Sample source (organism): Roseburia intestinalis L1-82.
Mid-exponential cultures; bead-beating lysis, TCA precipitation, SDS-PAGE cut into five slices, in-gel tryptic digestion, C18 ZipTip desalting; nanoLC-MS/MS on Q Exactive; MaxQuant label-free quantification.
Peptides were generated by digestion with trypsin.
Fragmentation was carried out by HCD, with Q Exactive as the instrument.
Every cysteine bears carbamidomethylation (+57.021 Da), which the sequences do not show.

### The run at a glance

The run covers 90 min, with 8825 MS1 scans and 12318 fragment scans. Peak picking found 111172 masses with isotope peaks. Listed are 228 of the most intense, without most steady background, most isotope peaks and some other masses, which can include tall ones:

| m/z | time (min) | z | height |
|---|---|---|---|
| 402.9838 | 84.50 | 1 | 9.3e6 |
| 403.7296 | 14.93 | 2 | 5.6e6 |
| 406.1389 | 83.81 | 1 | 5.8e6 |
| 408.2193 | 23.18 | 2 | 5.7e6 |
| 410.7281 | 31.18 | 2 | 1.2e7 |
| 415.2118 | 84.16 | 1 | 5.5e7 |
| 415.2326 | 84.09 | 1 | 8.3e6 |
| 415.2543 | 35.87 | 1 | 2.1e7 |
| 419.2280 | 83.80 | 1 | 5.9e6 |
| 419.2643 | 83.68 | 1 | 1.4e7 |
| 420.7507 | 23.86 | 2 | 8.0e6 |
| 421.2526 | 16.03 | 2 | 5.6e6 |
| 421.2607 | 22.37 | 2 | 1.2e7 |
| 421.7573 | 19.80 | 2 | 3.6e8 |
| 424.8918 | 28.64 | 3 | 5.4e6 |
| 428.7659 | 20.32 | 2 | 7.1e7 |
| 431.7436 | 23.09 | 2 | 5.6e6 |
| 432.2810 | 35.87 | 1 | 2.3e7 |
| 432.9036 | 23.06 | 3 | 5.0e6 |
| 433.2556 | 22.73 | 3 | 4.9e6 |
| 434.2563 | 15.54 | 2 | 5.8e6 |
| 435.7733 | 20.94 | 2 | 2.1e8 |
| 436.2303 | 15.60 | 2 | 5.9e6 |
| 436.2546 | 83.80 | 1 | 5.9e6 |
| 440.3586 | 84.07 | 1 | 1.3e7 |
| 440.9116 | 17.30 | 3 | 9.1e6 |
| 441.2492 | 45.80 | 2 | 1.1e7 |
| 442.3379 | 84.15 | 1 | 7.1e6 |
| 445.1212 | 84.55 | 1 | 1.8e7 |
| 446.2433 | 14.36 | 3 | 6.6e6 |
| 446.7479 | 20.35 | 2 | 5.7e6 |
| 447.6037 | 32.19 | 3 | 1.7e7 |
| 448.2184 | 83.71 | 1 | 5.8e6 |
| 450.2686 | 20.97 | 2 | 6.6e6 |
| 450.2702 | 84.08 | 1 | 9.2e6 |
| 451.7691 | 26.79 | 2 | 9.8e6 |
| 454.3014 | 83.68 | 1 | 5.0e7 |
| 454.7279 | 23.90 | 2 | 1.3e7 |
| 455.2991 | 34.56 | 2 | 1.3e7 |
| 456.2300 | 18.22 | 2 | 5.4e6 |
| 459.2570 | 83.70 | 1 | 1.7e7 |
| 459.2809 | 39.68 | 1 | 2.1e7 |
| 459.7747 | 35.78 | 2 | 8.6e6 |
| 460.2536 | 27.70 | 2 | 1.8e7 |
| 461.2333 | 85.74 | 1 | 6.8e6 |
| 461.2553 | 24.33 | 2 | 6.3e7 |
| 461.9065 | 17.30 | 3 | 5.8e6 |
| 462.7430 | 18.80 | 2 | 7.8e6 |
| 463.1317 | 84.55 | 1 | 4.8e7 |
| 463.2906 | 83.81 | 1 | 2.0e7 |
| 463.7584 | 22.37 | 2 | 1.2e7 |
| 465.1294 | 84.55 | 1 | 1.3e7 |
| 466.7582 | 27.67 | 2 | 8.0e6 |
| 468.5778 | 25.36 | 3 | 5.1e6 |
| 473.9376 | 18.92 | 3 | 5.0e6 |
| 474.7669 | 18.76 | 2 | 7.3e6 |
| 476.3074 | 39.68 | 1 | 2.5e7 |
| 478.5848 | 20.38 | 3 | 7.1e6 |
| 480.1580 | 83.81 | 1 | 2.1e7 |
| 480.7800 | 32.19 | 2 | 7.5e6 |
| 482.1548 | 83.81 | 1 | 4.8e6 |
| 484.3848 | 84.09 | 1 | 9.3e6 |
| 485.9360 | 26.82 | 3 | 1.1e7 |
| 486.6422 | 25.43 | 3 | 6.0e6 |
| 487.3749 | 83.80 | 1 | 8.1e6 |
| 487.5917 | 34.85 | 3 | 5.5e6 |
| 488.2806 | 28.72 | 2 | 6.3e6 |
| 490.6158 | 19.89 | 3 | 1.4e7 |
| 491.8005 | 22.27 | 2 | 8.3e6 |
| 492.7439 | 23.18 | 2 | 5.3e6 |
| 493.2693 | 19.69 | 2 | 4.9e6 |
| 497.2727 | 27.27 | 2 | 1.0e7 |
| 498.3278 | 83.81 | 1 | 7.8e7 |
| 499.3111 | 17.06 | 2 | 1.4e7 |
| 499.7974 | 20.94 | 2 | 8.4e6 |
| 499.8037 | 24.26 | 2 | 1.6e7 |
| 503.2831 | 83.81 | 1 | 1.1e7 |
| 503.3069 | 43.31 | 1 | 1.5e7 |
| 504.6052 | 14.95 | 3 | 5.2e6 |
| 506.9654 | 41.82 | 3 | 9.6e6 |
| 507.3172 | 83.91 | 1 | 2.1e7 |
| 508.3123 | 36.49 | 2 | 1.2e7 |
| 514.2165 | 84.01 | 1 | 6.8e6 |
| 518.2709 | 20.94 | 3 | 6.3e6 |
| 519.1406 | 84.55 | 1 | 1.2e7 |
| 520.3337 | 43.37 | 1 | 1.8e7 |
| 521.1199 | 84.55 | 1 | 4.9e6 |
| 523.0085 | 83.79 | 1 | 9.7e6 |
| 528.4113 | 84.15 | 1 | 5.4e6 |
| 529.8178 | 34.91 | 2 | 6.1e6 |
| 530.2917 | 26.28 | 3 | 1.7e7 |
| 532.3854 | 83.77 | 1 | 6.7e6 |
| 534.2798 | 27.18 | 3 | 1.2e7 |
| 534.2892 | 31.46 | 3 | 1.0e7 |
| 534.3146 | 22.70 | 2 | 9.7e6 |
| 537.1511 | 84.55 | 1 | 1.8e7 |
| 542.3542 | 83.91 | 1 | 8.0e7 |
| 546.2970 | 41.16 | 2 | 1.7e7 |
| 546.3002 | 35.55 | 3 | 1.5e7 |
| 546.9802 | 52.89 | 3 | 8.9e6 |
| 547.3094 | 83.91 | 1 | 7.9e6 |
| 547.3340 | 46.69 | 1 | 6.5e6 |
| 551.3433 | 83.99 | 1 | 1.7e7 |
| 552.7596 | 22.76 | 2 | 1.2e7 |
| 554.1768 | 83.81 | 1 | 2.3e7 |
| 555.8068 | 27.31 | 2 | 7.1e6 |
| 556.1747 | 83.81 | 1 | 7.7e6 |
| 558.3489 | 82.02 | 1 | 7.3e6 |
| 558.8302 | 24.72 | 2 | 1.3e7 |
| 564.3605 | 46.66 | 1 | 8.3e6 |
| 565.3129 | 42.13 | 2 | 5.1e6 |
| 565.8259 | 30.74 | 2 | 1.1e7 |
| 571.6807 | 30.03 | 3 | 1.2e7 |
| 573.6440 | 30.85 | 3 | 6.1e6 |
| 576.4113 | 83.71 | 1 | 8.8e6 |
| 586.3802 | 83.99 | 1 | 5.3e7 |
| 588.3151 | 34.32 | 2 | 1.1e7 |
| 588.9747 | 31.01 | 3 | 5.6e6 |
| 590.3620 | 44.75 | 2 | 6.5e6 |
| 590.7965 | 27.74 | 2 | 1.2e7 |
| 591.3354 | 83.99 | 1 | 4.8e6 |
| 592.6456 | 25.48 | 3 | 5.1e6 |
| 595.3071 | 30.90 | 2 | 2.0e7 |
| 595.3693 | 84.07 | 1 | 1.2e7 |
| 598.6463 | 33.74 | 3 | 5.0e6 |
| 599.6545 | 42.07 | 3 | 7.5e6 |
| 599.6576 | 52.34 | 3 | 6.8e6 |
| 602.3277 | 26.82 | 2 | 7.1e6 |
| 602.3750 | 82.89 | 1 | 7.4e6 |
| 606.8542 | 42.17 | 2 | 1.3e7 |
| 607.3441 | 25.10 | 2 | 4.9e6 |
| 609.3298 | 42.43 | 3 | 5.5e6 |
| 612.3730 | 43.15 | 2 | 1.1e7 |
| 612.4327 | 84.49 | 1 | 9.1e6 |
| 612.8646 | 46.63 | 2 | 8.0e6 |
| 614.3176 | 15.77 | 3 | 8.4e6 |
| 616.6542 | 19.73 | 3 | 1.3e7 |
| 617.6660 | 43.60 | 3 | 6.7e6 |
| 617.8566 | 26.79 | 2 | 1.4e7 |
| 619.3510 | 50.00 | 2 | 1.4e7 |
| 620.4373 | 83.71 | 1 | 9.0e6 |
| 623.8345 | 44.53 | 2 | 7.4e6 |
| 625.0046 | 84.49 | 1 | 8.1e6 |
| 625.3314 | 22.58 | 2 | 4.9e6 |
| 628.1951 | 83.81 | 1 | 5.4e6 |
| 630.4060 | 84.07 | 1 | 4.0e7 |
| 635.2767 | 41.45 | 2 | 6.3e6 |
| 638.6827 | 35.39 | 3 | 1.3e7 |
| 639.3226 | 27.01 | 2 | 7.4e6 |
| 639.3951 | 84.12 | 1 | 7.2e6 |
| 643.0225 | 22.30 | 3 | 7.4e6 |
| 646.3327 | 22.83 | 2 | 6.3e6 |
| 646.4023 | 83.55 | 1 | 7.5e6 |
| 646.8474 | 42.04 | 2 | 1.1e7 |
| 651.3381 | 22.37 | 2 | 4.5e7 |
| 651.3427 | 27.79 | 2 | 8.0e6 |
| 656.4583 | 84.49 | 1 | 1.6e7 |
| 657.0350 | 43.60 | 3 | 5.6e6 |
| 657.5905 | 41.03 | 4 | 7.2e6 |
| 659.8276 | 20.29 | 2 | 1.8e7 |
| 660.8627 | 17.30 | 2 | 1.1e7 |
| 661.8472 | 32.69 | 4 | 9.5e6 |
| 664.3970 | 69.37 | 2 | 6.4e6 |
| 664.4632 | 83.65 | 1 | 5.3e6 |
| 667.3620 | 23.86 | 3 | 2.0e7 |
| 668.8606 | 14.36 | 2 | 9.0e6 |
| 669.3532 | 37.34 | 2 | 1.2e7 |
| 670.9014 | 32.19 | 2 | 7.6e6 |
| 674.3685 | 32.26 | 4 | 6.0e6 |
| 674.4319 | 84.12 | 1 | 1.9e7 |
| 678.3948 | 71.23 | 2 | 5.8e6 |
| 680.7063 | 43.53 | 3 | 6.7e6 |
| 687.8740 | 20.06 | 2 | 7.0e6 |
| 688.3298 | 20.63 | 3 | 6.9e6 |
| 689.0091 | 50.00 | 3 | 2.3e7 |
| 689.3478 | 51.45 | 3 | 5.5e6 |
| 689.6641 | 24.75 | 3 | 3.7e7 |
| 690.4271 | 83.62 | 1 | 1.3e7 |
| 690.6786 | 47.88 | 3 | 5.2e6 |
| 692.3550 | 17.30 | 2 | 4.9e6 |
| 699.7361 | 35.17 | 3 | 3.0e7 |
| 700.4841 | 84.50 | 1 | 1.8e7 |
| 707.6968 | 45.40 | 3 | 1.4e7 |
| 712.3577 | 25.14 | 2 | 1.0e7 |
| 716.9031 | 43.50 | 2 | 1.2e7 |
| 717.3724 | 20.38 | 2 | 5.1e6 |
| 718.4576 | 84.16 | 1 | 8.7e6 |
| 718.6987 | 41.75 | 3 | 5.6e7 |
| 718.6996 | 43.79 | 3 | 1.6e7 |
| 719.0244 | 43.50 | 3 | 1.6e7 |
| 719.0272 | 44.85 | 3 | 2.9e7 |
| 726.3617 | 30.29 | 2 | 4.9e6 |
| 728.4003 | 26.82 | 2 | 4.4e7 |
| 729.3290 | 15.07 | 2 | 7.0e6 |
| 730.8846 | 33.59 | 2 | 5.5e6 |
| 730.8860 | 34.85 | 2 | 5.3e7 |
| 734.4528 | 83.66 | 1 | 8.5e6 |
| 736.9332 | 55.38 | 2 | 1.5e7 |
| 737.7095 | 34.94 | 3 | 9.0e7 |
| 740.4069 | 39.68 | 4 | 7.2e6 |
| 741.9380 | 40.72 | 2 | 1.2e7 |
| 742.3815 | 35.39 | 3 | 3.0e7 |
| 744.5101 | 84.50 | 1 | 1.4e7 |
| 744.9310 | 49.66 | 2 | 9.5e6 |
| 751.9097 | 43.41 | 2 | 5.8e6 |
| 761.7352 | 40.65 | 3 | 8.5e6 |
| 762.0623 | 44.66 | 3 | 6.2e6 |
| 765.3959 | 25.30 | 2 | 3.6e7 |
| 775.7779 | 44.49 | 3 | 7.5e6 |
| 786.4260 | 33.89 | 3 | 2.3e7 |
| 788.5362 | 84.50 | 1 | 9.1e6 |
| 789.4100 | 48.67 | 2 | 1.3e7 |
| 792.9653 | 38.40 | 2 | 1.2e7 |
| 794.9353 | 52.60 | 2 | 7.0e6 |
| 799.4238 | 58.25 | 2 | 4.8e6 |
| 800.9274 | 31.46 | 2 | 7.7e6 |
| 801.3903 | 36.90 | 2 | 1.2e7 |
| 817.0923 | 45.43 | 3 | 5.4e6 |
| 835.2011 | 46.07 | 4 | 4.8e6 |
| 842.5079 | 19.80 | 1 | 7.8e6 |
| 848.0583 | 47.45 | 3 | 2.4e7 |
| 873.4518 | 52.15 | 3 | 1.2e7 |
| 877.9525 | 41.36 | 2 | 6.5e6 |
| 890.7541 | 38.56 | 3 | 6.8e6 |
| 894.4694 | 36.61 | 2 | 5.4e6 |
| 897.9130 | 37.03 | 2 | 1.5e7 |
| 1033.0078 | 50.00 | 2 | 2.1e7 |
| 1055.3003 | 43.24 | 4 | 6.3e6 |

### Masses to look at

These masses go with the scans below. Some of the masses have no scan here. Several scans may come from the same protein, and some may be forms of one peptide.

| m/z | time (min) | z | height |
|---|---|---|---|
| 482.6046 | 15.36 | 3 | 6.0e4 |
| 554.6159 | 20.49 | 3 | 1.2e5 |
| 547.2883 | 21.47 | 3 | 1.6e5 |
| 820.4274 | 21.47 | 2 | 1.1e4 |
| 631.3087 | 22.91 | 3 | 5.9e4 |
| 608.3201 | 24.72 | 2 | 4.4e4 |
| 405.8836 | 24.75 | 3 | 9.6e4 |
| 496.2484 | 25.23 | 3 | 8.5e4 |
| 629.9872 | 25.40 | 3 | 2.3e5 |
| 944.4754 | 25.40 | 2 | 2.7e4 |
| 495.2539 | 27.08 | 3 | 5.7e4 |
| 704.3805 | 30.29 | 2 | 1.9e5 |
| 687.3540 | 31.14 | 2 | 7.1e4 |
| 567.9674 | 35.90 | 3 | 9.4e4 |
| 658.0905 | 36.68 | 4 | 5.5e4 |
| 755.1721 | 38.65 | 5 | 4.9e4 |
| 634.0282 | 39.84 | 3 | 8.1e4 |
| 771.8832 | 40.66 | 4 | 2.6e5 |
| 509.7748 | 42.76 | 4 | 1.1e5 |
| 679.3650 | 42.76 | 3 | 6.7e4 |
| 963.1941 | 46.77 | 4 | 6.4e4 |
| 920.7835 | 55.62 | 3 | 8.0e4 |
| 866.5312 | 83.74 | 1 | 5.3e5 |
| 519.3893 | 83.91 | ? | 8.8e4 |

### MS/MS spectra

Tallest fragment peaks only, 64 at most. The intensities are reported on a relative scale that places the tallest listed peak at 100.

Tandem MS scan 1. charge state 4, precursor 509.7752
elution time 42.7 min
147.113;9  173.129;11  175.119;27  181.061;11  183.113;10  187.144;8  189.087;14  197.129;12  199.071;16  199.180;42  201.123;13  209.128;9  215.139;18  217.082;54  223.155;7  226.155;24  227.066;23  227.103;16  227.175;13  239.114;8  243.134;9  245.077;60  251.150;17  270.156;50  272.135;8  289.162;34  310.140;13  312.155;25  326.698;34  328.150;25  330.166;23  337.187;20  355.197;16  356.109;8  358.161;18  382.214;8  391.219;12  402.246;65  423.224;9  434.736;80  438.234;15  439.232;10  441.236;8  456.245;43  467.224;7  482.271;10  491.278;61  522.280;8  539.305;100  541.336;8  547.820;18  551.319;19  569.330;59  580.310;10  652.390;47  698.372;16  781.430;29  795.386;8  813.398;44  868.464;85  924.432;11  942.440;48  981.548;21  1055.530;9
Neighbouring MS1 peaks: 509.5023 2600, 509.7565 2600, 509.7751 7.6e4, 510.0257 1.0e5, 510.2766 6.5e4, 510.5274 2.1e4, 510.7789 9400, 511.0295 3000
Assignment: KPETIEDELLSEIHLNR - secure
Peak assignments: [(175.119, "y1 +R"), (289.162, "y2 +N"), (402.246, "y3 +L"), (539.305, "y4 +H"), (270.156, "y4^2+"), (652.390, "y5 +I"), (326.698, "y5^2+"), (781.430, "y6 +E"), (391.219, "y6^2+"), (868.464, "y7 +S"), (434.736, "y7^2+"), (981.548, "y8 +L"), (491.278, "y8^2+"), (547.820, "y9^2+ +L"), (226.155, "b2 +KP"), (355.197, "b3 +E"), (456.245, "b4 +T"), (569.330, "b5 +I"), (698.372, "b6 +E"), (813.398, "b7 +D"), (942.440, "b8 +E"), (1055.530, "b9 +L"), (272.135, "y2-NH3"), (522.280, "y4-NH3"), (382.214, "y6-H2O^2+"), (482.271, "y8-H2O^2+"), (209.128, "b2-NH3"), (337.187, "b3-H2O"), (438.234, "b4-H2O"), (551.319, "b5-H2O"), (795.386, "b7-H2O"), (924.432, "b8-H2O"), (541.336, "a5"), (173.129, "int. LS-CO"), (183.113, "int. LS-H2O"), (187.144, "int. TI-CO"), (189.087, "int. SE-CO"), (197.129, "int. TI-H2O"), (199.071, "int. SE-H2O"), (199.180, "int. LL-CO"), (201.123, "int. LS"), (215.139, "int. TI"), (217.082, "int. SE"), (223.155, "int. IH-CO"), (227.066, "int. ED-H2O"), (227.103, "int. PE"), (227.175, "int. LL"), (243.134, "int. IE"), (245.077, "int. ED"), (251.150, "int. IH"), (310.140, "int. PET-H2O"), (312.155, "int. LSE-H2O"), (328.150, "int. PET"), (330.166, "int. LSE"), (358.161, "int. IED"), (441.236, "int. PETI"), (467.224, "int. SEIH")]

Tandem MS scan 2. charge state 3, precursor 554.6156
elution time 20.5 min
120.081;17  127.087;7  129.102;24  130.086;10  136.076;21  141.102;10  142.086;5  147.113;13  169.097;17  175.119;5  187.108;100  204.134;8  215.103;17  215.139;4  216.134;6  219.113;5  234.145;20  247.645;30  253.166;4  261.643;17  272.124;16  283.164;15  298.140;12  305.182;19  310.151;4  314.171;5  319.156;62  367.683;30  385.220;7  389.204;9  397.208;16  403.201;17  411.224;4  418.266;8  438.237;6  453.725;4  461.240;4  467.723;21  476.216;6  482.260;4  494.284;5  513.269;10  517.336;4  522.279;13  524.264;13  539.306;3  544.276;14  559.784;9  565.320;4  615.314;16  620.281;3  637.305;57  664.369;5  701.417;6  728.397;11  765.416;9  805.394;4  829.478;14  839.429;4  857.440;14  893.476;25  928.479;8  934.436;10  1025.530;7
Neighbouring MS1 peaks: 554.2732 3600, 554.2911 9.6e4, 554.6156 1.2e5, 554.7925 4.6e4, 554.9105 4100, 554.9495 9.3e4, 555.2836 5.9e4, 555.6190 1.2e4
Assignment: LRDHDPAELAFYSK - secure
Peak assignments: [(147.113, "y1 +K"), (234.145, "y2 +S"), (397.208, "y3 +Y"), (544.276, "y4 +F"), (615.314, "y5 +A"), (728.397, "y6 +L"), (857.440, "y7 +E"), (928.479, "y8 +A"), (1025.530, "y9 +P"), (513.269, "y9^2+"), (385.220, "b3 +LRD"), (522.279, "b4 +H"), (261.643, "b4^2+"), (637.305, "b5 +D"), (319.156, "b5^2+"), (367.683, "b6^2+ +P"), (805.394, "b7 +A"), (403.201, "b7^2+"), (934.436, "b8 +E"), (467.723, "b8^2+"), (524.264, "b9^2+ +L"), (559.784, "b10^2+ +A"), (129.102, "y1-H2O"), (130.086, "y1-NH3"), (216.134, "y2-H2O"), (839.429, "y7-H2O"), (253.166, "b2-NH3"), (127.087, "b2-NH3^2+"), (620.281, "b5-NH3"), (310.151, "b5-H2O^2+"), (494.284, "a4"), (141.102, "int. PA-CO"), (169.097, "int. PA"), (219.113, "int. AF"), (298.140, "int. PAE"), (314.171, "int. AEL"), (411.224, "int. PAEL"), (461.240, "int. ELAF"), (482.260, "int. PAELA"), (120.081, "imm. F"), (136.076, "imm. Y")]
Likely interfering peptide: DVGATM(+15.99)VITGK, 2+, precursor 554.29. Ions: y2 204.134, b2 215.103, b3 272.124, y3 305.182, y4 418.266, y5 517.336, y6 664.369, y7 765.416, y9 893.476

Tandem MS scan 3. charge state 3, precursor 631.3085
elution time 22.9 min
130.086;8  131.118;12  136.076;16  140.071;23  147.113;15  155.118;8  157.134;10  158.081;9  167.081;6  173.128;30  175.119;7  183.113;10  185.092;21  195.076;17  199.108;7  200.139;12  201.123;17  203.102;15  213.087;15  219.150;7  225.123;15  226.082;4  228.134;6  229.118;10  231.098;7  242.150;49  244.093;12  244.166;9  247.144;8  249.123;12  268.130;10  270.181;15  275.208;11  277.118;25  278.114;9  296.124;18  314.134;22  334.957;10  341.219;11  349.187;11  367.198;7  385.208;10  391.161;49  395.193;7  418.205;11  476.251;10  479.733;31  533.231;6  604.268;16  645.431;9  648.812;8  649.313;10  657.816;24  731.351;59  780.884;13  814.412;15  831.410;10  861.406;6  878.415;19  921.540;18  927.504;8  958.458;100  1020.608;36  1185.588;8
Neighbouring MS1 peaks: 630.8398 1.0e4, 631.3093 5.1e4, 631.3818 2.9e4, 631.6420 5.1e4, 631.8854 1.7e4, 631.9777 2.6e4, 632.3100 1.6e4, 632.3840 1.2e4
Assignment: no reliable match

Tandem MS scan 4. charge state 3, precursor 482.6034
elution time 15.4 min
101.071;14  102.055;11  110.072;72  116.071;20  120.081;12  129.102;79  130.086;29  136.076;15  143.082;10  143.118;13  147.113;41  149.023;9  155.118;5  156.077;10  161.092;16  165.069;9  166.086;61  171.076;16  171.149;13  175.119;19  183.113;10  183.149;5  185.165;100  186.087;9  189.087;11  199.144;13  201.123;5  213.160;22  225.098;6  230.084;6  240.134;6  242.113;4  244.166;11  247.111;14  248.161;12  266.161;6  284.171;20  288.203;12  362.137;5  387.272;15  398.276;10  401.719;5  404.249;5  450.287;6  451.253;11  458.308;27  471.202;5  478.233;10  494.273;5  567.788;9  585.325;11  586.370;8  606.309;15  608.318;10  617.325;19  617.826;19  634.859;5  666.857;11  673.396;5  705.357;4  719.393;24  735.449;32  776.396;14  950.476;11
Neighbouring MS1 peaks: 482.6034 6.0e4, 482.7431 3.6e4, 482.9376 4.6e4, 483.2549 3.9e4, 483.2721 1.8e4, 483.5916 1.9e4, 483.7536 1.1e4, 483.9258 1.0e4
Assignment: IVVM(+15.99)DHPLIQHK - secure
Peak assignments: [(147.113, "y1 +K"), (284.171, "y2 +H"), (735.449, "y6"), (494.273, "y8^2+ +DH"), (567.788, "y9^2+ +M(+15.99)"), (617.325, "y10^2+ +V"), (666.857, "y11^2+ +V"), (213.160, "b2 +IV"), (129.102, "y1-H2O"), (130.086, "y1-NH3"), (266.161, "y2-H2O"), (585.325, "y10-CH4SO^2+"), (608.318, "y10-H2O^2+"), (634.859, "y11-CH4SO^2+"), (185.165, "a2"), (362.137, "int. VM(+15.99)D"), (101.071, "imm. Q"), (110.072, "imm. H"), (617.826, "y10^2+ iso1")]

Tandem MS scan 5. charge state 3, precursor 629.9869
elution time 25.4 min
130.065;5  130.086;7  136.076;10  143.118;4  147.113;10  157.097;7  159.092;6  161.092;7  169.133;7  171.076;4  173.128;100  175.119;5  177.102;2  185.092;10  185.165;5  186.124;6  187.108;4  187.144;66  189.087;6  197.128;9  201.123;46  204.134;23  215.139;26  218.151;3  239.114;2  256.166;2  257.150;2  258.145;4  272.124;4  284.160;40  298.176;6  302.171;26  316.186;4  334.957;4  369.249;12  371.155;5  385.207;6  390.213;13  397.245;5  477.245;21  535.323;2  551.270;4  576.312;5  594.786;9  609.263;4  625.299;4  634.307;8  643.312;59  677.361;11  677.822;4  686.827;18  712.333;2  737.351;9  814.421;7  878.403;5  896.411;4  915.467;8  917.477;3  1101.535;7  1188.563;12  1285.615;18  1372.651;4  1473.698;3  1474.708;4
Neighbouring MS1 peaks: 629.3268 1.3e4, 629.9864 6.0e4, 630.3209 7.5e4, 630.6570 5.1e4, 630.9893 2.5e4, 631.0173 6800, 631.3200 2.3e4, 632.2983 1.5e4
Assignment: SLTITSPSGETHTVSWGK - secure
Peak assignments: [(147.113, "y1 +K"), (204.134, "y2 +G"), (390.213, "y3 +W"), (477.245, "y4 +S"), (576.312, "y5 +V"), (677.361, "y6 +T"), (814.421, "y7 +H"), (915.467, "y8 +T"), (1101.535, "y10 +GE"), (551.270, "y10^2+"), (1188.563, "y11 +S"), (594.786, "y11^2+"), (1285.615, "y12 +P"), (643.312, "y12^2+"), (1372.651, "y13 +S"), (686.827, "y13^2+"), (1473.698, "y14 +T"), (737.351, "y14^2+"), (201.123, "b2 +SL"), (302.171, "b3 +T"), (130.086, "y1-NH3"), (186.124, "y2-H2O"), (187.108, "y2-NH3"), (634.307, "y12-H2O^2+"), (677.822, "y13-H2O^2+"), (284.160, "b3-H2O"), (397.245, "b4-H2O"), (173.128, "a2"), (157.097, "int. SP-CO"), (161.092, "int. TS-CO"), (171.076, "int. TS-H2O"), (185.092, "int. SP"), (187.144, "int. LT-CO"), (189.087, "int. TS"), (197.128, "int. LT-H2O"), (215.139, "int. LT"), (239.114, "int. TH"), (272.124, "int. SPS"), (298.176, "int. TIT-H2O"), (316.186, "int. TIT"), (371.155, "int. PSGE"), (609.263, "int. PSGETH"), (159.092, "imm. W"), (1474.708, "y14 iso1")]

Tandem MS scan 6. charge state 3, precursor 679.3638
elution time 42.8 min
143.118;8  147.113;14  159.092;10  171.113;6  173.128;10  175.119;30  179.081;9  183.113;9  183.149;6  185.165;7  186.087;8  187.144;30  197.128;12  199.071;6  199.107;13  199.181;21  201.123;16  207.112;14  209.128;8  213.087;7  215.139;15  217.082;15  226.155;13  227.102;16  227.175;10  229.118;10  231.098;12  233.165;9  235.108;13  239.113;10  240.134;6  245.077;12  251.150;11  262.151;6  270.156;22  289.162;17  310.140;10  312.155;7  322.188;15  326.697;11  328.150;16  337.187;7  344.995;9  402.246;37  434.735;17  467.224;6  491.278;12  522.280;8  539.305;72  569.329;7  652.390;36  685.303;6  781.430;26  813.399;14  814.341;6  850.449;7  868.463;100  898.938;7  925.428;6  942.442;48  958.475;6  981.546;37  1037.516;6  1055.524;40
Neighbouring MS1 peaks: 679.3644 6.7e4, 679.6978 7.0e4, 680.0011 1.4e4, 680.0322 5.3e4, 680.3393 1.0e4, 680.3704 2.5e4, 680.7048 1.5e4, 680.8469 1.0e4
Same neutral mass as scan 1, in a different charge state and at about the same time. The peaks in common include that scan's y4^2+, y5, y5^2+, y6, y7, y7^2+, y8 and y8^2+.
Assignment: KPETIEDELLSEIHLNR - secure
Peak assignments: [(175.119, "y1 +R"), (289.162, "y2 +N"), (402.246, "y3 +L"), (539.305, "y4 +H"), (270.156, "y4^2+"), (652.390, "y5 +I"), (326.697, "y5^2+"), (781.430, "y6 +E"), (868.463, "y7 +S"), (434.735, "y7^2+"), (981.546, "y8 +L"), (491.278, "y8^2+"), (226.155, "b2 +KP"), (569.329, "b5 +ETI"), (813.399, "b7 +ED"), (942.442, "b8 +E"), (1055.524, "b9 +L"), (522.280, "y4-NH3"), (850.449, "y7-H2O"), (209.128, "b2-NH3"), (337.187, "b3-H2O"), (1037.516, "b9-H2O"), (173.128, "int. LS-CO"), (183.113, "int. LS-H2O"), (187.144, "int. TI-CO"), (197.128, "int. TI-H2O"), (199.071, "int. SE-H2O"), (199.107, "int. PE-CO"), (199.181, "int. LL-CO"), (201.123, "int. LS"), (213.087, "int. ET-H2O"), (215.139, "int. TI"), (217.082, "int. SE"), (227.102, "int. PE"), (227.175, "int. LL"), (231.098, "int. ET"), (245.077, "int. ED"), (251.150, "int. IH"), (310.140, "int. PET-H2O"), (328.150, "int. PET"), (467.224, "int. SEIH"), (685.303, "int. PETIED")]

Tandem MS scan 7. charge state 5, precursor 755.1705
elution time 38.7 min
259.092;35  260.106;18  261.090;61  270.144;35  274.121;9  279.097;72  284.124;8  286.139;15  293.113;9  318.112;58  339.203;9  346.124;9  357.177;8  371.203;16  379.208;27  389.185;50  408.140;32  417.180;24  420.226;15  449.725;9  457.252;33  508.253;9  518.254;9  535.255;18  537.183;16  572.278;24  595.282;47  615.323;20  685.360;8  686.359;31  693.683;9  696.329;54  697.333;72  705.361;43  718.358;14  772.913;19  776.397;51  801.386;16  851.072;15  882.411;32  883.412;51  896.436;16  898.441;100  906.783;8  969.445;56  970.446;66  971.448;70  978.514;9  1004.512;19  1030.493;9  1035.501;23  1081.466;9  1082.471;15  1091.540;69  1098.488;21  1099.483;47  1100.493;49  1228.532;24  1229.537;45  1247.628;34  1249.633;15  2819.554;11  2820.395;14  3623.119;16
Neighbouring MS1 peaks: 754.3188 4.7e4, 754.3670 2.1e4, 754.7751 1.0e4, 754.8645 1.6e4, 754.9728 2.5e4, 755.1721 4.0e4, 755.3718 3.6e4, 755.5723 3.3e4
Assignment: TSVCLETQHFPDAINHDNFPSIVLHPDAPFHSK with an M+1 precursor - uncertain
Peak assignments: [(371.203, "y3 +HSK"), (615.323, "y5 +PF"), (686.359, "y6 +A"), (801.386, "y7 +D"), (898.441, "y8 +P"), (449.725, "y8^2+"), (1035.501, "y9 +H"), (518.254, "y9^2+"), (772.913, "y14^2+"), (270.144, "b3-H2O")]

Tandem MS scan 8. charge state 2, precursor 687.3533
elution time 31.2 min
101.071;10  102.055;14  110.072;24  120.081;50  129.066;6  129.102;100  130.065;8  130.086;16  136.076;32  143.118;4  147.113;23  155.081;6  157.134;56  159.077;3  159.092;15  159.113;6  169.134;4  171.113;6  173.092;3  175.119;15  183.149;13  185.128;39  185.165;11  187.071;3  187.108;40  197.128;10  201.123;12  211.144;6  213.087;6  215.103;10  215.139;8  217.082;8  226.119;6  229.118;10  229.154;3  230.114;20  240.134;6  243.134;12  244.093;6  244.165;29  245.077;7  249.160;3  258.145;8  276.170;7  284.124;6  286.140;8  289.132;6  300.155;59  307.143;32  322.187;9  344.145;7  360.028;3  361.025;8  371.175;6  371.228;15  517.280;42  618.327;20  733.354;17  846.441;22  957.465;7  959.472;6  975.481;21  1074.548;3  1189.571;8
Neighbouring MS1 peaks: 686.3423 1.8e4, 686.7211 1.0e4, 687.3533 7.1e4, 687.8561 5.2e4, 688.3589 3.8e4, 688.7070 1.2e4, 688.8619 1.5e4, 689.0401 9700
Assignment: LADVEIDTPICK - secure
Peak assignments: [(147.113, "y1 +K"), (307.143, "y2 +C"), (517.280, "y4 +PI"), (618.327, "y5 +T"), (733.354, "y6 +D"), (846.441, "y7 +I"), (975.481, "y8 +E"), (1074.548, "y9 +V"), (1189.571, "y10 +D"), (185.128, "b2 +LA"), (300.155, "b3 +D"), (129.102, "y1-H2O"), (130.086, "y1-NH3"), (289.132, "y2-H2O"), (957.465, "y8-H2O"), (157.134, "a2"), (286.140, "int. ADV"), (344.145, "int. DVE"), (371.175, "int. PIC"), (102.055, "imm. E")]

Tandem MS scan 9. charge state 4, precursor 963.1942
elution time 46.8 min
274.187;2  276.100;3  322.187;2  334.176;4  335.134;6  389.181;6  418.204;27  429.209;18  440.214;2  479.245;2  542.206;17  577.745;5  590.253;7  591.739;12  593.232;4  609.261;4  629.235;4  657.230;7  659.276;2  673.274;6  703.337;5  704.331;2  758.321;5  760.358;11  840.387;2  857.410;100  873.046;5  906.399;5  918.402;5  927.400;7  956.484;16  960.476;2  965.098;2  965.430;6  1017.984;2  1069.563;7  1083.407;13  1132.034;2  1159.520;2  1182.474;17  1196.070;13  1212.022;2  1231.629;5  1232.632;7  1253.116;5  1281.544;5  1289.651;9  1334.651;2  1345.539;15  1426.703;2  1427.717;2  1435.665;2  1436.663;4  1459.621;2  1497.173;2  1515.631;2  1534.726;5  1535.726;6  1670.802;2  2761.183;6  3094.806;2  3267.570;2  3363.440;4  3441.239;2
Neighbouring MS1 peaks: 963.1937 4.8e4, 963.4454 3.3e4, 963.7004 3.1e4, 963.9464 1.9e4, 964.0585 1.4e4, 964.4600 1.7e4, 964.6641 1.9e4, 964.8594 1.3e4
Assignment: M(+15.99)QEDHPDVDVYIGALDDHLNEHGYIVPGLGDAGDR with an M+1 precursor - secure
Peak assignments: [(418.204, "y4"), (590.253, "y6 +GD"), (703.337, "y7 +L"), (760.358, "y8 +G"), (857.410, "y9 +P"), (429.209, "y9^2+"), (956.484, "y10 +V"), (1069.563, "y11 +I"), (1232.632, "y12 +Y"), (1289.651, "y13 +G"), (1426.703, "y14 +H"), (960.476, "y18^2+"), (1017.984, "y19^2+ +D"), (1132.034, "y21^2+ +LD"), (1196.070, "y23^2+ +GA"), (276.100, "b2 +M(+15.99)Q"), (657.230, "b5 +EDH"), (1083.407, "b9"), (542.206, "b9^2+"), (1182.474, "b10 +V"), (591.739, "b10^2+"), (1345.539, "b11 +Y"), (673.274, "b11^2+"), (1515.631, "b13 +IG"), (758.321, "b13^2+"), (1212.022, "b21^2+"), (873.046, "b23^3+ +HG"), (927.400, "b24^3+ +Y"), (965.098, "b25^3+ +I"), (840.387, "y9-NH3"), (593.232, "b5-CH4SO"), (1281.544, "b11-CH4SO"), (629.235, "a5"), (334.176, "int. YIG"), (440.214, "int. PGLGD"), (965.430, "b25^3+ iso1"), (1427.717, "y14 iso1")]

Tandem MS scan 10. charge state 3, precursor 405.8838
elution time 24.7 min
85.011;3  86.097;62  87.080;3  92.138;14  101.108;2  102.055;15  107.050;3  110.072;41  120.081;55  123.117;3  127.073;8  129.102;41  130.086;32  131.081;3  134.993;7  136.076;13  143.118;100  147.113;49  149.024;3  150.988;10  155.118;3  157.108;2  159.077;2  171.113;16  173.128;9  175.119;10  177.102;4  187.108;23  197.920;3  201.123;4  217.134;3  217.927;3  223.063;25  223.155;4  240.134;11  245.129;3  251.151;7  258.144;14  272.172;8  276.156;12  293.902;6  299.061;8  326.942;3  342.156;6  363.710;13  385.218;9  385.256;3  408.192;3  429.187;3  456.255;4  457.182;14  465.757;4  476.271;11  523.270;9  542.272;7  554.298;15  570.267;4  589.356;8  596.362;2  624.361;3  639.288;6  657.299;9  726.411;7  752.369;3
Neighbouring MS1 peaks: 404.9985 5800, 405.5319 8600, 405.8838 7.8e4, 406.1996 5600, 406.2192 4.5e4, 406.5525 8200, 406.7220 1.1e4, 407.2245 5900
Assignment: AVDGFHISIEK - probable
Peak assignments: [(147.113, "y1 +K"), (276.156, "y2 +E"), (476.271, "y4 +SI"), (589.356, "y5 +I"), (726.411, "y6 +H"), (363.710, "y6^2+"), (465.757, "y8^2+ +GF"), (523.270, "y9^2+ +D"), (171.113, "b2 +AV"), (129.102, "y1-H2O"), (130.086, "y1-NH3"), (143.118, "a2"), (258.144, "a3"), (173.128, "int. IS-CO"), (201.123, "int. IS"), (223.155, "int. HI-CO"), (251.151, "int. HI"), (342.156, "int. GFH"), (457.182, "int. DGFH"), (86.097, "imm. L/I"), (101.108, "imm. K"), (102.055, "imm. E"), (110.072, "imm. H"), (120.081, "imm. F")]

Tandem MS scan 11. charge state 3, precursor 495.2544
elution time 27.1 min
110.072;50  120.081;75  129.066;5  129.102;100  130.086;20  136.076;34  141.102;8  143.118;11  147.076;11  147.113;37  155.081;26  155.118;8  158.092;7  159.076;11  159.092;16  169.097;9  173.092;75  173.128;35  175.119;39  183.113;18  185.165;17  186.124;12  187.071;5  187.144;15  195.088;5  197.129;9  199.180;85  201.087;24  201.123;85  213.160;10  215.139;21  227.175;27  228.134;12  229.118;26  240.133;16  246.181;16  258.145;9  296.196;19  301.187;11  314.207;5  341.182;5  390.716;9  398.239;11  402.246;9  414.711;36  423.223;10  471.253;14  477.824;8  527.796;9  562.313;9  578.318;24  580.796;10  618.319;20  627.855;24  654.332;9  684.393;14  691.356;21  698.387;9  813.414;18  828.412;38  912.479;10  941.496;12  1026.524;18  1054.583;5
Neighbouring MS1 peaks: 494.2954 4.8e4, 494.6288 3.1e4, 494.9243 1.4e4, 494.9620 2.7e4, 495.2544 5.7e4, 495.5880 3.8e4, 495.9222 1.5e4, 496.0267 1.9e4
Assignment: AEGSINVDFKFEK - secure
Peak assignments: [(147.113, "y1 +K"), (423.223, "y3 +FE"), (698.387, "y5 +FK"), (813.414, "y6 +D"), (912.479, "y7 +V"), (1026.524, "y8 +N"), (201.087, "b2 +AE"), (129.102, "y1-H2O"), (130.086, "y1-NH3"), (258.145, "y2-H2O"), (341.182, "y5-NH3^2+"), (173.092, "a2"), (120.081, "imm. F")]

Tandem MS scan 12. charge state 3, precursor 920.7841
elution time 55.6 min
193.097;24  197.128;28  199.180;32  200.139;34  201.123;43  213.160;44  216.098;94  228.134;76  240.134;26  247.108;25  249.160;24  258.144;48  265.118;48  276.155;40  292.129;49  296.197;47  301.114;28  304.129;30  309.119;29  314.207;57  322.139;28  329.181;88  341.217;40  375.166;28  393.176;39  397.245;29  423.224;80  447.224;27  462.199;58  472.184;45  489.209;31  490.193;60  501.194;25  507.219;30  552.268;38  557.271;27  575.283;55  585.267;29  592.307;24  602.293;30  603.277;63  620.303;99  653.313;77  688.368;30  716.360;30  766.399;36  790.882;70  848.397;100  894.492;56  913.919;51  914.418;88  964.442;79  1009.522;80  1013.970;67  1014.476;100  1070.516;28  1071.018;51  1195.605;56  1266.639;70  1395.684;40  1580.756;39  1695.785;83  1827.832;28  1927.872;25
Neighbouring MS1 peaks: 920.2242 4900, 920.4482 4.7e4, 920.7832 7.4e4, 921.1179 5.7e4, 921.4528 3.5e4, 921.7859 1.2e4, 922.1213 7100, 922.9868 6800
Assignment: none found

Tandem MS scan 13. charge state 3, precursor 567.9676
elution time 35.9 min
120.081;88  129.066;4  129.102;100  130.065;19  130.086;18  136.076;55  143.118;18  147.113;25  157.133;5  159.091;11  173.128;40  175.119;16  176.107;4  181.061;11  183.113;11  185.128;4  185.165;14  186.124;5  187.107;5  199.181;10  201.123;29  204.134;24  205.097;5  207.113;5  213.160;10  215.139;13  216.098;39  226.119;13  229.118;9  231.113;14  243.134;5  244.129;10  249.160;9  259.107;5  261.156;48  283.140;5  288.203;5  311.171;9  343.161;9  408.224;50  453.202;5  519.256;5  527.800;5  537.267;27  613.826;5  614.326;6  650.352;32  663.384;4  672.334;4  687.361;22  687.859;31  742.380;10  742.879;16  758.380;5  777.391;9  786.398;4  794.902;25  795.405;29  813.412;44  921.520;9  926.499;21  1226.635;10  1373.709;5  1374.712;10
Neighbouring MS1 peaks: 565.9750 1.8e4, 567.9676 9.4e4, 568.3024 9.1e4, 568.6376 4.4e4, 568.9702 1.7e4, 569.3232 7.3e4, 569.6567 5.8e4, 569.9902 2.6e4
Assignment: ISQFGDKLYLEFGGK - secure
Peak assignments: [(147.113, "y1 +K"), (204.134, "y2 +G"), (261.156, "y3 +G"), (408.224, "y4 +F"), (537.267, "y5 +E"), (650.352, "y6 +L"), (813.412, "y7 +Y"), (926.499, "y8 +L"), (527.800, "y9^2+ +K"), (1226.635, "y11 +GD"), (613.826, "y11^2+"), (1373.709, "y12 +F"), (687.361, "y12^2+"), (794.902, "y14^2+ +SQ"), (201.123, "b2 +IS"), (129.102, "y1-H2O"), (130.086, "y1-NH3"), (186.124, "y2-H2O"), (187.107, "y2-NH3"), (244.129, "y3-NH3"), (519.256, "y5-H2O"), (795.405, "y7-H2O"), (742.380, "y13-H2O^2+"), (742.879, "y13-NH3^2+"), (786.398, "y14-NH3^2+"), (183.113, "b2-H2O"), (311.171, "b3-H2O"), (758.380, "b7-H2O"), (173.128, "a2"), (205.097, "int. FG"), (215.139, "int. LE-CO"), (216.098, "int. SQ"), (243.134, "int. LE"), (120.081, "imm. F"), (136.076, "imm. Y"), (614.326, "y11^2+ iso1"), (687.859, "y12^2+ iso1")]

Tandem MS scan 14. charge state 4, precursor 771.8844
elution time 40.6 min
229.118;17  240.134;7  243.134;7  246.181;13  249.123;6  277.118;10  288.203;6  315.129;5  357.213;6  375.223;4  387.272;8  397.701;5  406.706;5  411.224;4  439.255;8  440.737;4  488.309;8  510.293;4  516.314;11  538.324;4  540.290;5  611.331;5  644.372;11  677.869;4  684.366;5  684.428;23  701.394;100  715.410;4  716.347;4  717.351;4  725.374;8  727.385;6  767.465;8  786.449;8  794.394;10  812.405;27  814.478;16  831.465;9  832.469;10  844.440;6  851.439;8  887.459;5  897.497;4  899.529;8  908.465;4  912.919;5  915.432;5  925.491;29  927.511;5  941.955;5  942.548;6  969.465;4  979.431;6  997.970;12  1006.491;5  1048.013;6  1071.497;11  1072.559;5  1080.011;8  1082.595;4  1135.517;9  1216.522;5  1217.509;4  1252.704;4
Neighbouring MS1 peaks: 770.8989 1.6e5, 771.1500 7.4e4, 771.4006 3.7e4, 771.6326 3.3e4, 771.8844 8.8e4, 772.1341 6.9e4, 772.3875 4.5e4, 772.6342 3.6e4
Assignment: unidentified

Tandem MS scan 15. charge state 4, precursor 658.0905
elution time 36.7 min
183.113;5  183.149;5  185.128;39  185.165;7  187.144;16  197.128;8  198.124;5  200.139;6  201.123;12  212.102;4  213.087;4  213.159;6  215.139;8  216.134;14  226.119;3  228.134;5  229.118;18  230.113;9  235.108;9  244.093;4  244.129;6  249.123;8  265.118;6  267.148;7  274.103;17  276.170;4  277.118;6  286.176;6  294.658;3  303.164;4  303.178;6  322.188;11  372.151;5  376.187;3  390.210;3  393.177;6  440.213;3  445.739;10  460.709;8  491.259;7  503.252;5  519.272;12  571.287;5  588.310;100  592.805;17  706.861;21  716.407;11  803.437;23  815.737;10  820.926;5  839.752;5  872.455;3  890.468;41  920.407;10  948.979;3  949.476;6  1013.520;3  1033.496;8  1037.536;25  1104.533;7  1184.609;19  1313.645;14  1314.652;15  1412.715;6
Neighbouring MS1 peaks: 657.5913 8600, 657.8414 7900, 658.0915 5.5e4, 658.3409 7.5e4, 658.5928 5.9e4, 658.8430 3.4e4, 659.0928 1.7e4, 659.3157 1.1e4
Assignment: LATGDFKQENIVEFFSSKPTSQR - secure
Peak assignments: [(303.178, "y2 +QR"), (390.210, "y3 +S"), (491.259, "y4 +T"), (588.310, "y5 +P"), (294.658, "y5^2+"), (716.407, "y6 +K"), (803.437, "y7 +S"), (890.468, "y8 +S"), (445.739, "y8^2+"), (1037.536, "y9 +F"), (519.272, "y9^2+"), (1184.609, "y10 +F"), (592.805, "y10^2+"), (1313.645, "y11 +E"), (1412.715, "y12 +V"), (706.861, "y12^2+"), (948.979, "y16^2+"), (815.737, "y21^3+"), (185.128, "b2 +LA"), (286.176, "b3 +T"), (1104.533, "b10"), (571.287, "y5-NH3"), (872.455, "y8-H2O"), (440.213, "b5-H2O"), (185.165, "int. IV-CO"), (198.124, "int. SK-H2O"), (200.139, "int. NI-CO"), (201.123, "int. VE-CO"), (212.102, "int. ATG-H2O"), (213.159, "int. IV"), (216.134, "int. SK"), (228.134, "int. NI"), (229.118, "int. VE"), (230.113, "int. ATG"), (235.108, "int. FS"), (244.093, "int. EN"), (249.123, "int. EF-CO"), (274.103, "int. TGD"), (276.170, "int. FK"), (277.118, "int. EF"), (303.164, "int. SSK"), (372.151, "int. QEN"), (376.187, "int. VEF"), (949.476, "y16^2+ iso1"), (1314.652, "y11 iso1")]

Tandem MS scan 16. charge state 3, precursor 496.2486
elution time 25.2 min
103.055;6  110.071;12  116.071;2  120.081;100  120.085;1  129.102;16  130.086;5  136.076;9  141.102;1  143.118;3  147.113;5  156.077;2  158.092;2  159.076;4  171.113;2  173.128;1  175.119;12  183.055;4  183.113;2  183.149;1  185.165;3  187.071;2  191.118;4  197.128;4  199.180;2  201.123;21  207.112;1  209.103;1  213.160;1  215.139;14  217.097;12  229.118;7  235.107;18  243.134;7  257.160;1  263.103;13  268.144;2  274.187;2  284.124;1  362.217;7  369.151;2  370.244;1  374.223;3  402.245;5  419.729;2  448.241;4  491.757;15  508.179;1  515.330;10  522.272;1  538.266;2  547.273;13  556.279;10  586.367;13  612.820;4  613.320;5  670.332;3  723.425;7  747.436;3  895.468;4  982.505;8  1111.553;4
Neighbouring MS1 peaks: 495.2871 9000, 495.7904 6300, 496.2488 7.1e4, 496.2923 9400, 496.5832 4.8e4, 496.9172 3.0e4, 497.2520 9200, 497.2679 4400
Assignment: FDIESGDHALQVR - secure
Peak assignments: [(175.119, "y1 +R"), (274.187, "y2 +V"), (402.245, "y3 +Q"), (515.330, "y4 +L"), (586.367, "y5 +A"), (723.425, "y6 +H"), (362.217, "y6^2+"), (419.729, "y7^2+ +D"), (895.468, "y8 +G"), (448.241, "y8^2+"), (982.505, "y9 +S"), (491.757, "y9^2+"), (1111.553, "y10 +E"), (556.279, "y10^2+"), (612.820, "y11^2+ +I"), (670.332, "y12^2+ +D"), (263.103, "b2 +FD"), (158.092, "y1-NH3"), (257.160, "y2-NH3"), (547.273, "y10-H2O^2+"), (235.107, "a2"), (201.123, "int. DI-CO"), (209.103, "int. HA"), (215.139, "int. IE-CO"), (229.118, "int. DI"), (243.134, "int. IE"), (110.071, "imm. H"), (120.081, "imm. F"), (613.320, "y11^2+ iso1")]

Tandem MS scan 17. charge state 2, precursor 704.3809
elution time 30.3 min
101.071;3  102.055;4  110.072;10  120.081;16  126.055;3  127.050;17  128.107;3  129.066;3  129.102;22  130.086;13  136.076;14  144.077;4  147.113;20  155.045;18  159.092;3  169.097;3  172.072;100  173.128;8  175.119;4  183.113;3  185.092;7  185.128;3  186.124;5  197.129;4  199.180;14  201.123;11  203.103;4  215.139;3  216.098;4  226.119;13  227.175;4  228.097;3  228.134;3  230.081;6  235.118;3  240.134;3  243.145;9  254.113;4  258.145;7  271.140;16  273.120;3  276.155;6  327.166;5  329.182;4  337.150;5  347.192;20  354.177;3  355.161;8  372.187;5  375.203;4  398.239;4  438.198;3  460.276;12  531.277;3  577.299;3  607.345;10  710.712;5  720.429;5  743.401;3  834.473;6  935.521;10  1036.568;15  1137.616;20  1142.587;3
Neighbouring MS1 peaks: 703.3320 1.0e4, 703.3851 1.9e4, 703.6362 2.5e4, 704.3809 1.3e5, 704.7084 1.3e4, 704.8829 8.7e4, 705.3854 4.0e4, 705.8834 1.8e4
Assignment: GNVTTTNLFIAEK - secure
Peak assignments: [(147.113, "y1 +K"), (276.155, "y2 +E"), (347.192, "y3 +A"), (460.276, "y4 +I"), (607.345, "y5 +F"), (720.429, "y6 +L"), (834.473, "y7 +N"), (935.521, "y8 +T"), (1036.568, "y9 +T"), (1137.616, "y10 +T"), (172.072, "b2 +GN"), (271.140, "b3 +V"), (372.187, "b4 +T"), (129.102, "y1-H2O"), (130.086, "y1-NH3"), (258.145, "y2-H2O"), (329.182, "y3-H2O"), (155.045, "b2-NH3"), (254.113, "b3-NH3"), (354.177, "b4-H2O"), (355.161, "b4-NH3"), (144.077, "a2"), (243.145, "a3"), (173.128, "int. VT-CO"), (183.113, "int. VT-H2O"), (185.092, "int. TT-H2O"), (185.128, "int. IA"), (201.123, "int. VT"), (203.103, "int. TT"), (216.098, "int. TN"), (228.134, "int. NL"), (375.203, "int. NLF"), (102.055, "imm. E"), (120.081, "imm. F")]

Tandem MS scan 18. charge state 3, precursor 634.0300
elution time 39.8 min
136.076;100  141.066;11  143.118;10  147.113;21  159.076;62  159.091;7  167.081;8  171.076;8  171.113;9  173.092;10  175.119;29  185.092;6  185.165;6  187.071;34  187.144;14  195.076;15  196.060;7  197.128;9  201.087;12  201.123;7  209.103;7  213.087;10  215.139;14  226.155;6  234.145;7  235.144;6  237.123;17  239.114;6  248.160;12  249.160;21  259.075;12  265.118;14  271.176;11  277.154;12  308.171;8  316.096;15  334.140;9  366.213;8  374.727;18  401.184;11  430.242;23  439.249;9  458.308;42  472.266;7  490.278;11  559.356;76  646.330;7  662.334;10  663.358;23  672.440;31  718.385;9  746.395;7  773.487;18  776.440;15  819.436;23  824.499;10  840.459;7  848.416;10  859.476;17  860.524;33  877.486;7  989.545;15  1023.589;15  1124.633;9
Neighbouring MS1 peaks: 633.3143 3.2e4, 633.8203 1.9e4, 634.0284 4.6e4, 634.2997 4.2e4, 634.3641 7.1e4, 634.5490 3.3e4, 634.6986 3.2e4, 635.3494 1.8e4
Assignment: IGLHNQITYSTLTGILR - secure
Peak assignments: [(175.119, "y1 +R"), (458.308, "y4 +GIL"), (559.356, "y5 +T"), (672.440, "y6 +L"), (773.487, "y7 +T"), (860.524, "y8 +S"), (1023.589, "y9 +Y"), (1124.633, "y10 +T"), (171.113, "b2 +IG"), (663.358, "b6"), (776.440, "b7 +I"), (877.486, "b8 +T"), (439.249, "b8^2+"), (271.176, "y2-NH3"), (646.330, "b6-NH3"), (859.476, "b8-H2O"), (430.242, "b8-H2O^2+"), (143.118, "a2"), (141.066, "int. TG-H2O"), (159.076, "int. TG"), (187.144, "int. IT-CO"), (197.128, "int. IT-H2O"), (215.139, "int. IT"), (237.123, "int. TY-CO"), (265.118, "int. TY"), (308.171, "int. GLH"), (136.076, "imm. Y")]

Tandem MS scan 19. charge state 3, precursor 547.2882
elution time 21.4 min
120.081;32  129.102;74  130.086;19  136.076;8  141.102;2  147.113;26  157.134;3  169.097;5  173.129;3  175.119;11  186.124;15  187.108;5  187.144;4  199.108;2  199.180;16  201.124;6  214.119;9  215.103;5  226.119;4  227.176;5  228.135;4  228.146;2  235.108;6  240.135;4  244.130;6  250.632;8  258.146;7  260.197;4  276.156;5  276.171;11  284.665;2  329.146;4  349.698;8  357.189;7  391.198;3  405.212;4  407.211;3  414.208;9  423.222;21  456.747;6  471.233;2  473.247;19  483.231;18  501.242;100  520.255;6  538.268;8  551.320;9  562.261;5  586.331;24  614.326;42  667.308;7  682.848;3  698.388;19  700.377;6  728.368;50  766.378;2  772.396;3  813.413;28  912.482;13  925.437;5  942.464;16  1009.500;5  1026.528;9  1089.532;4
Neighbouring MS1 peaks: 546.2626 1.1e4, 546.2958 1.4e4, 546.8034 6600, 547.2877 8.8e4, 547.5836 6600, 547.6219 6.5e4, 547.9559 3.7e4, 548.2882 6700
Relative to scan 11, this peptide measures about 156.10 Da heavier. Recurring here: that scan's y1, y3, y5, y6, y7 and y8. Moved by the same mass: that scan's b2 to 357.189 (b3 here).
Assignment: RAEGSINVDFKFEK - secure
Peak assignments: [(147.113, "y1 +K"), (276.156, "y2 +E"), (423.222, "y3 +F"), (551.320, "y4 +K"), (698.388, "y5 +F"), (349.698, "y5^2+"), (813.413, "y6 +D"), (407.211, "y6^2+"), (912.482, "y7 +V"), (456.747, "y7^2+"), (1026.528, "y8 +N"), (228.146, "b2 +RA"), (357.189, "b3 +E"), (414.208, "b4 +G"), (501.242, "b5 +S"), (614.326, "b6 +I"), (728.368, "b7 +N"), (942.464, "b9 +VD"), (1089.532, "b10 +F"), (682.848, "b12^2+ +KF"), (129.102, "y1-H2O"), (130.086, "y1-NH3"), (258.146, "y2-H2O"), (405.212, "y3-H2O"), (1009.500, "y8-NH3"), (483.231, "b5-H2O"), (925.437, "b9-NH3"), (473.247, "a5"), (586.331, "a6"), (700.377, "a7"), (173.129, "int. SI-CO"), (186.124, "int. NV-CO"), (187.108, "int. VD-CO"), (201.124, "int. SI"), (214.119, "int. NV"), (215.103, "int. VD"), (228.135, "int. IN"), (276.171, "int. FK"), (329.146, "int. NVD"), (391.198, "int. DFK"), (538.268, "int. DFKF"), (120.081, "imm. F")]

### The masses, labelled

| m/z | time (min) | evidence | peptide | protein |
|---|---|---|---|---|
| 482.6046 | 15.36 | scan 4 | IVVM(+15.99)DHPLIQHK | upp |
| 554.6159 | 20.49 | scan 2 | LRDHDPAELAFYSK | glyS |
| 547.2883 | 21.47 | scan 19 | RAEGSINVDFKFEK | Uncharacterized protein (C7GEF1) |
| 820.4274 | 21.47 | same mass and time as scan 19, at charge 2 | RAEGSINVDFKFEK | Uncharacterized protein (C7GEF1) |
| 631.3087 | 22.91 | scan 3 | unlabelled | - |
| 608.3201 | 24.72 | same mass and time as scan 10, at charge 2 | AVDGFHISIEK | Lipopolysaccharide export system ATP-binding protein LptB (A0AAQ2Z8R7) |
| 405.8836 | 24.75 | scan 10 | AVDGFHISIEK | Lipopolysaccharide export system ATP-binding protein LptB (A0AAQ2Z8R7) |
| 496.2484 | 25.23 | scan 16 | FDIESGDHALQVR | Uncharacterized protein (C7GEF1) |
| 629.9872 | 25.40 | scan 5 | SLTITSPSGETHTVSWGK | P/Homo B domain-containing protein (C7GHW3) |
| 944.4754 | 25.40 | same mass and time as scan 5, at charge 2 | SLTITSPSGETHTVSWGK | P/Homo B domain-containing protein (C7GHW3) |
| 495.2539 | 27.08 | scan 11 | AEGSINVDFKFEK | Uncharacterized protein (C7GEF1) |
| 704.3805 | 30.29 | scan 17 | GNVTTTNLFIAEK | P/Homo B domain-containing protein (C7GHW3) |
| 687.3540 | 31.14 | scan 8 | LADVEIDTPICK | upp |
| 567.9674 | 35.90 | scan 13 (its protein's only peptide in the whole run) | ISQFGDKLYLEFGGK | Uncharacterized protein (C7G620) (rests on one peptide) |
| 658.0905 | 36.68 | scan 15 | LATGDFKQENIVEFFSSKPTSQR | Uncharacterized protein (C7GEF1) |
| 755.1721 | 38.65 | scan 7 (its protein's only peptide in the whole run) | TSVCLETQHFPDAINHDNFPSIVLHPDAPFHSK with an M+1 precursor (uncertain) | mro, if the peptide is right (rests on one peptide) |
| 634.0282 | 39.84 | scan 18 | IGLHNQITYSTLTGILR | Lipopolysaccharide export system ATP-binding protein LptB (A0AAQ2Z8R7) |
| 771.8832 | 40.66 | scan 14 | unlabelled | - |
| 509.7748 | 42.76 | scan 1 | KPETIEDELLSEIHLNR | Uncharacterized protein (C7GEF1) |
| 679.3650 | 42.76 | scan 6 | KPETIEDELLSEIHLNR | Uncharacterized protein (C7GEF1) |
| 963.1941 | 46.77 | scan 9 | M(+15.99)QEDHPDVDVYIGALDDHLNEHGYIVPGLGDAGDR with an M+1 precursor | upp |
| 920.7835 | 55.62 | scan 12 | unlabelled | - |
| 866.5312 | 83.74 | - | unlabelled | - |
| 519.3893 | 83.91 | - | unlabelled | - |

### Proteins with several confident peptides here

- Scans 1, 6, 11, 15, 16 and 19: 5 peptides of Uncharacterized protein (RIL182_02787, C7GEF1). These scans cover residues 81-97, 113-126, 559-571 and 646-668 of its 726 residues.
- Scans 4, 8 and 9: 3 peptides of Uracil phosphoribosyltransferase (upp, C7G5G8). These scans cover residues 16-27, 62-73 and 182-216 of its 221 residues.
- Scans 5 and 17: 2 peptides of P/Homo B domain-containing protein (ROSINTL182_09534, C7GHW3). These scans cover residues 112-142 of its 184 residues.
- Scans 10 and 18: 2 peptides of Lipopolysaccharide export system ATP-binding protein LptB (lptB_2, A0AAQ2Z8R7). These scans cover residues 18-28 and 101-117 of its 252 residues.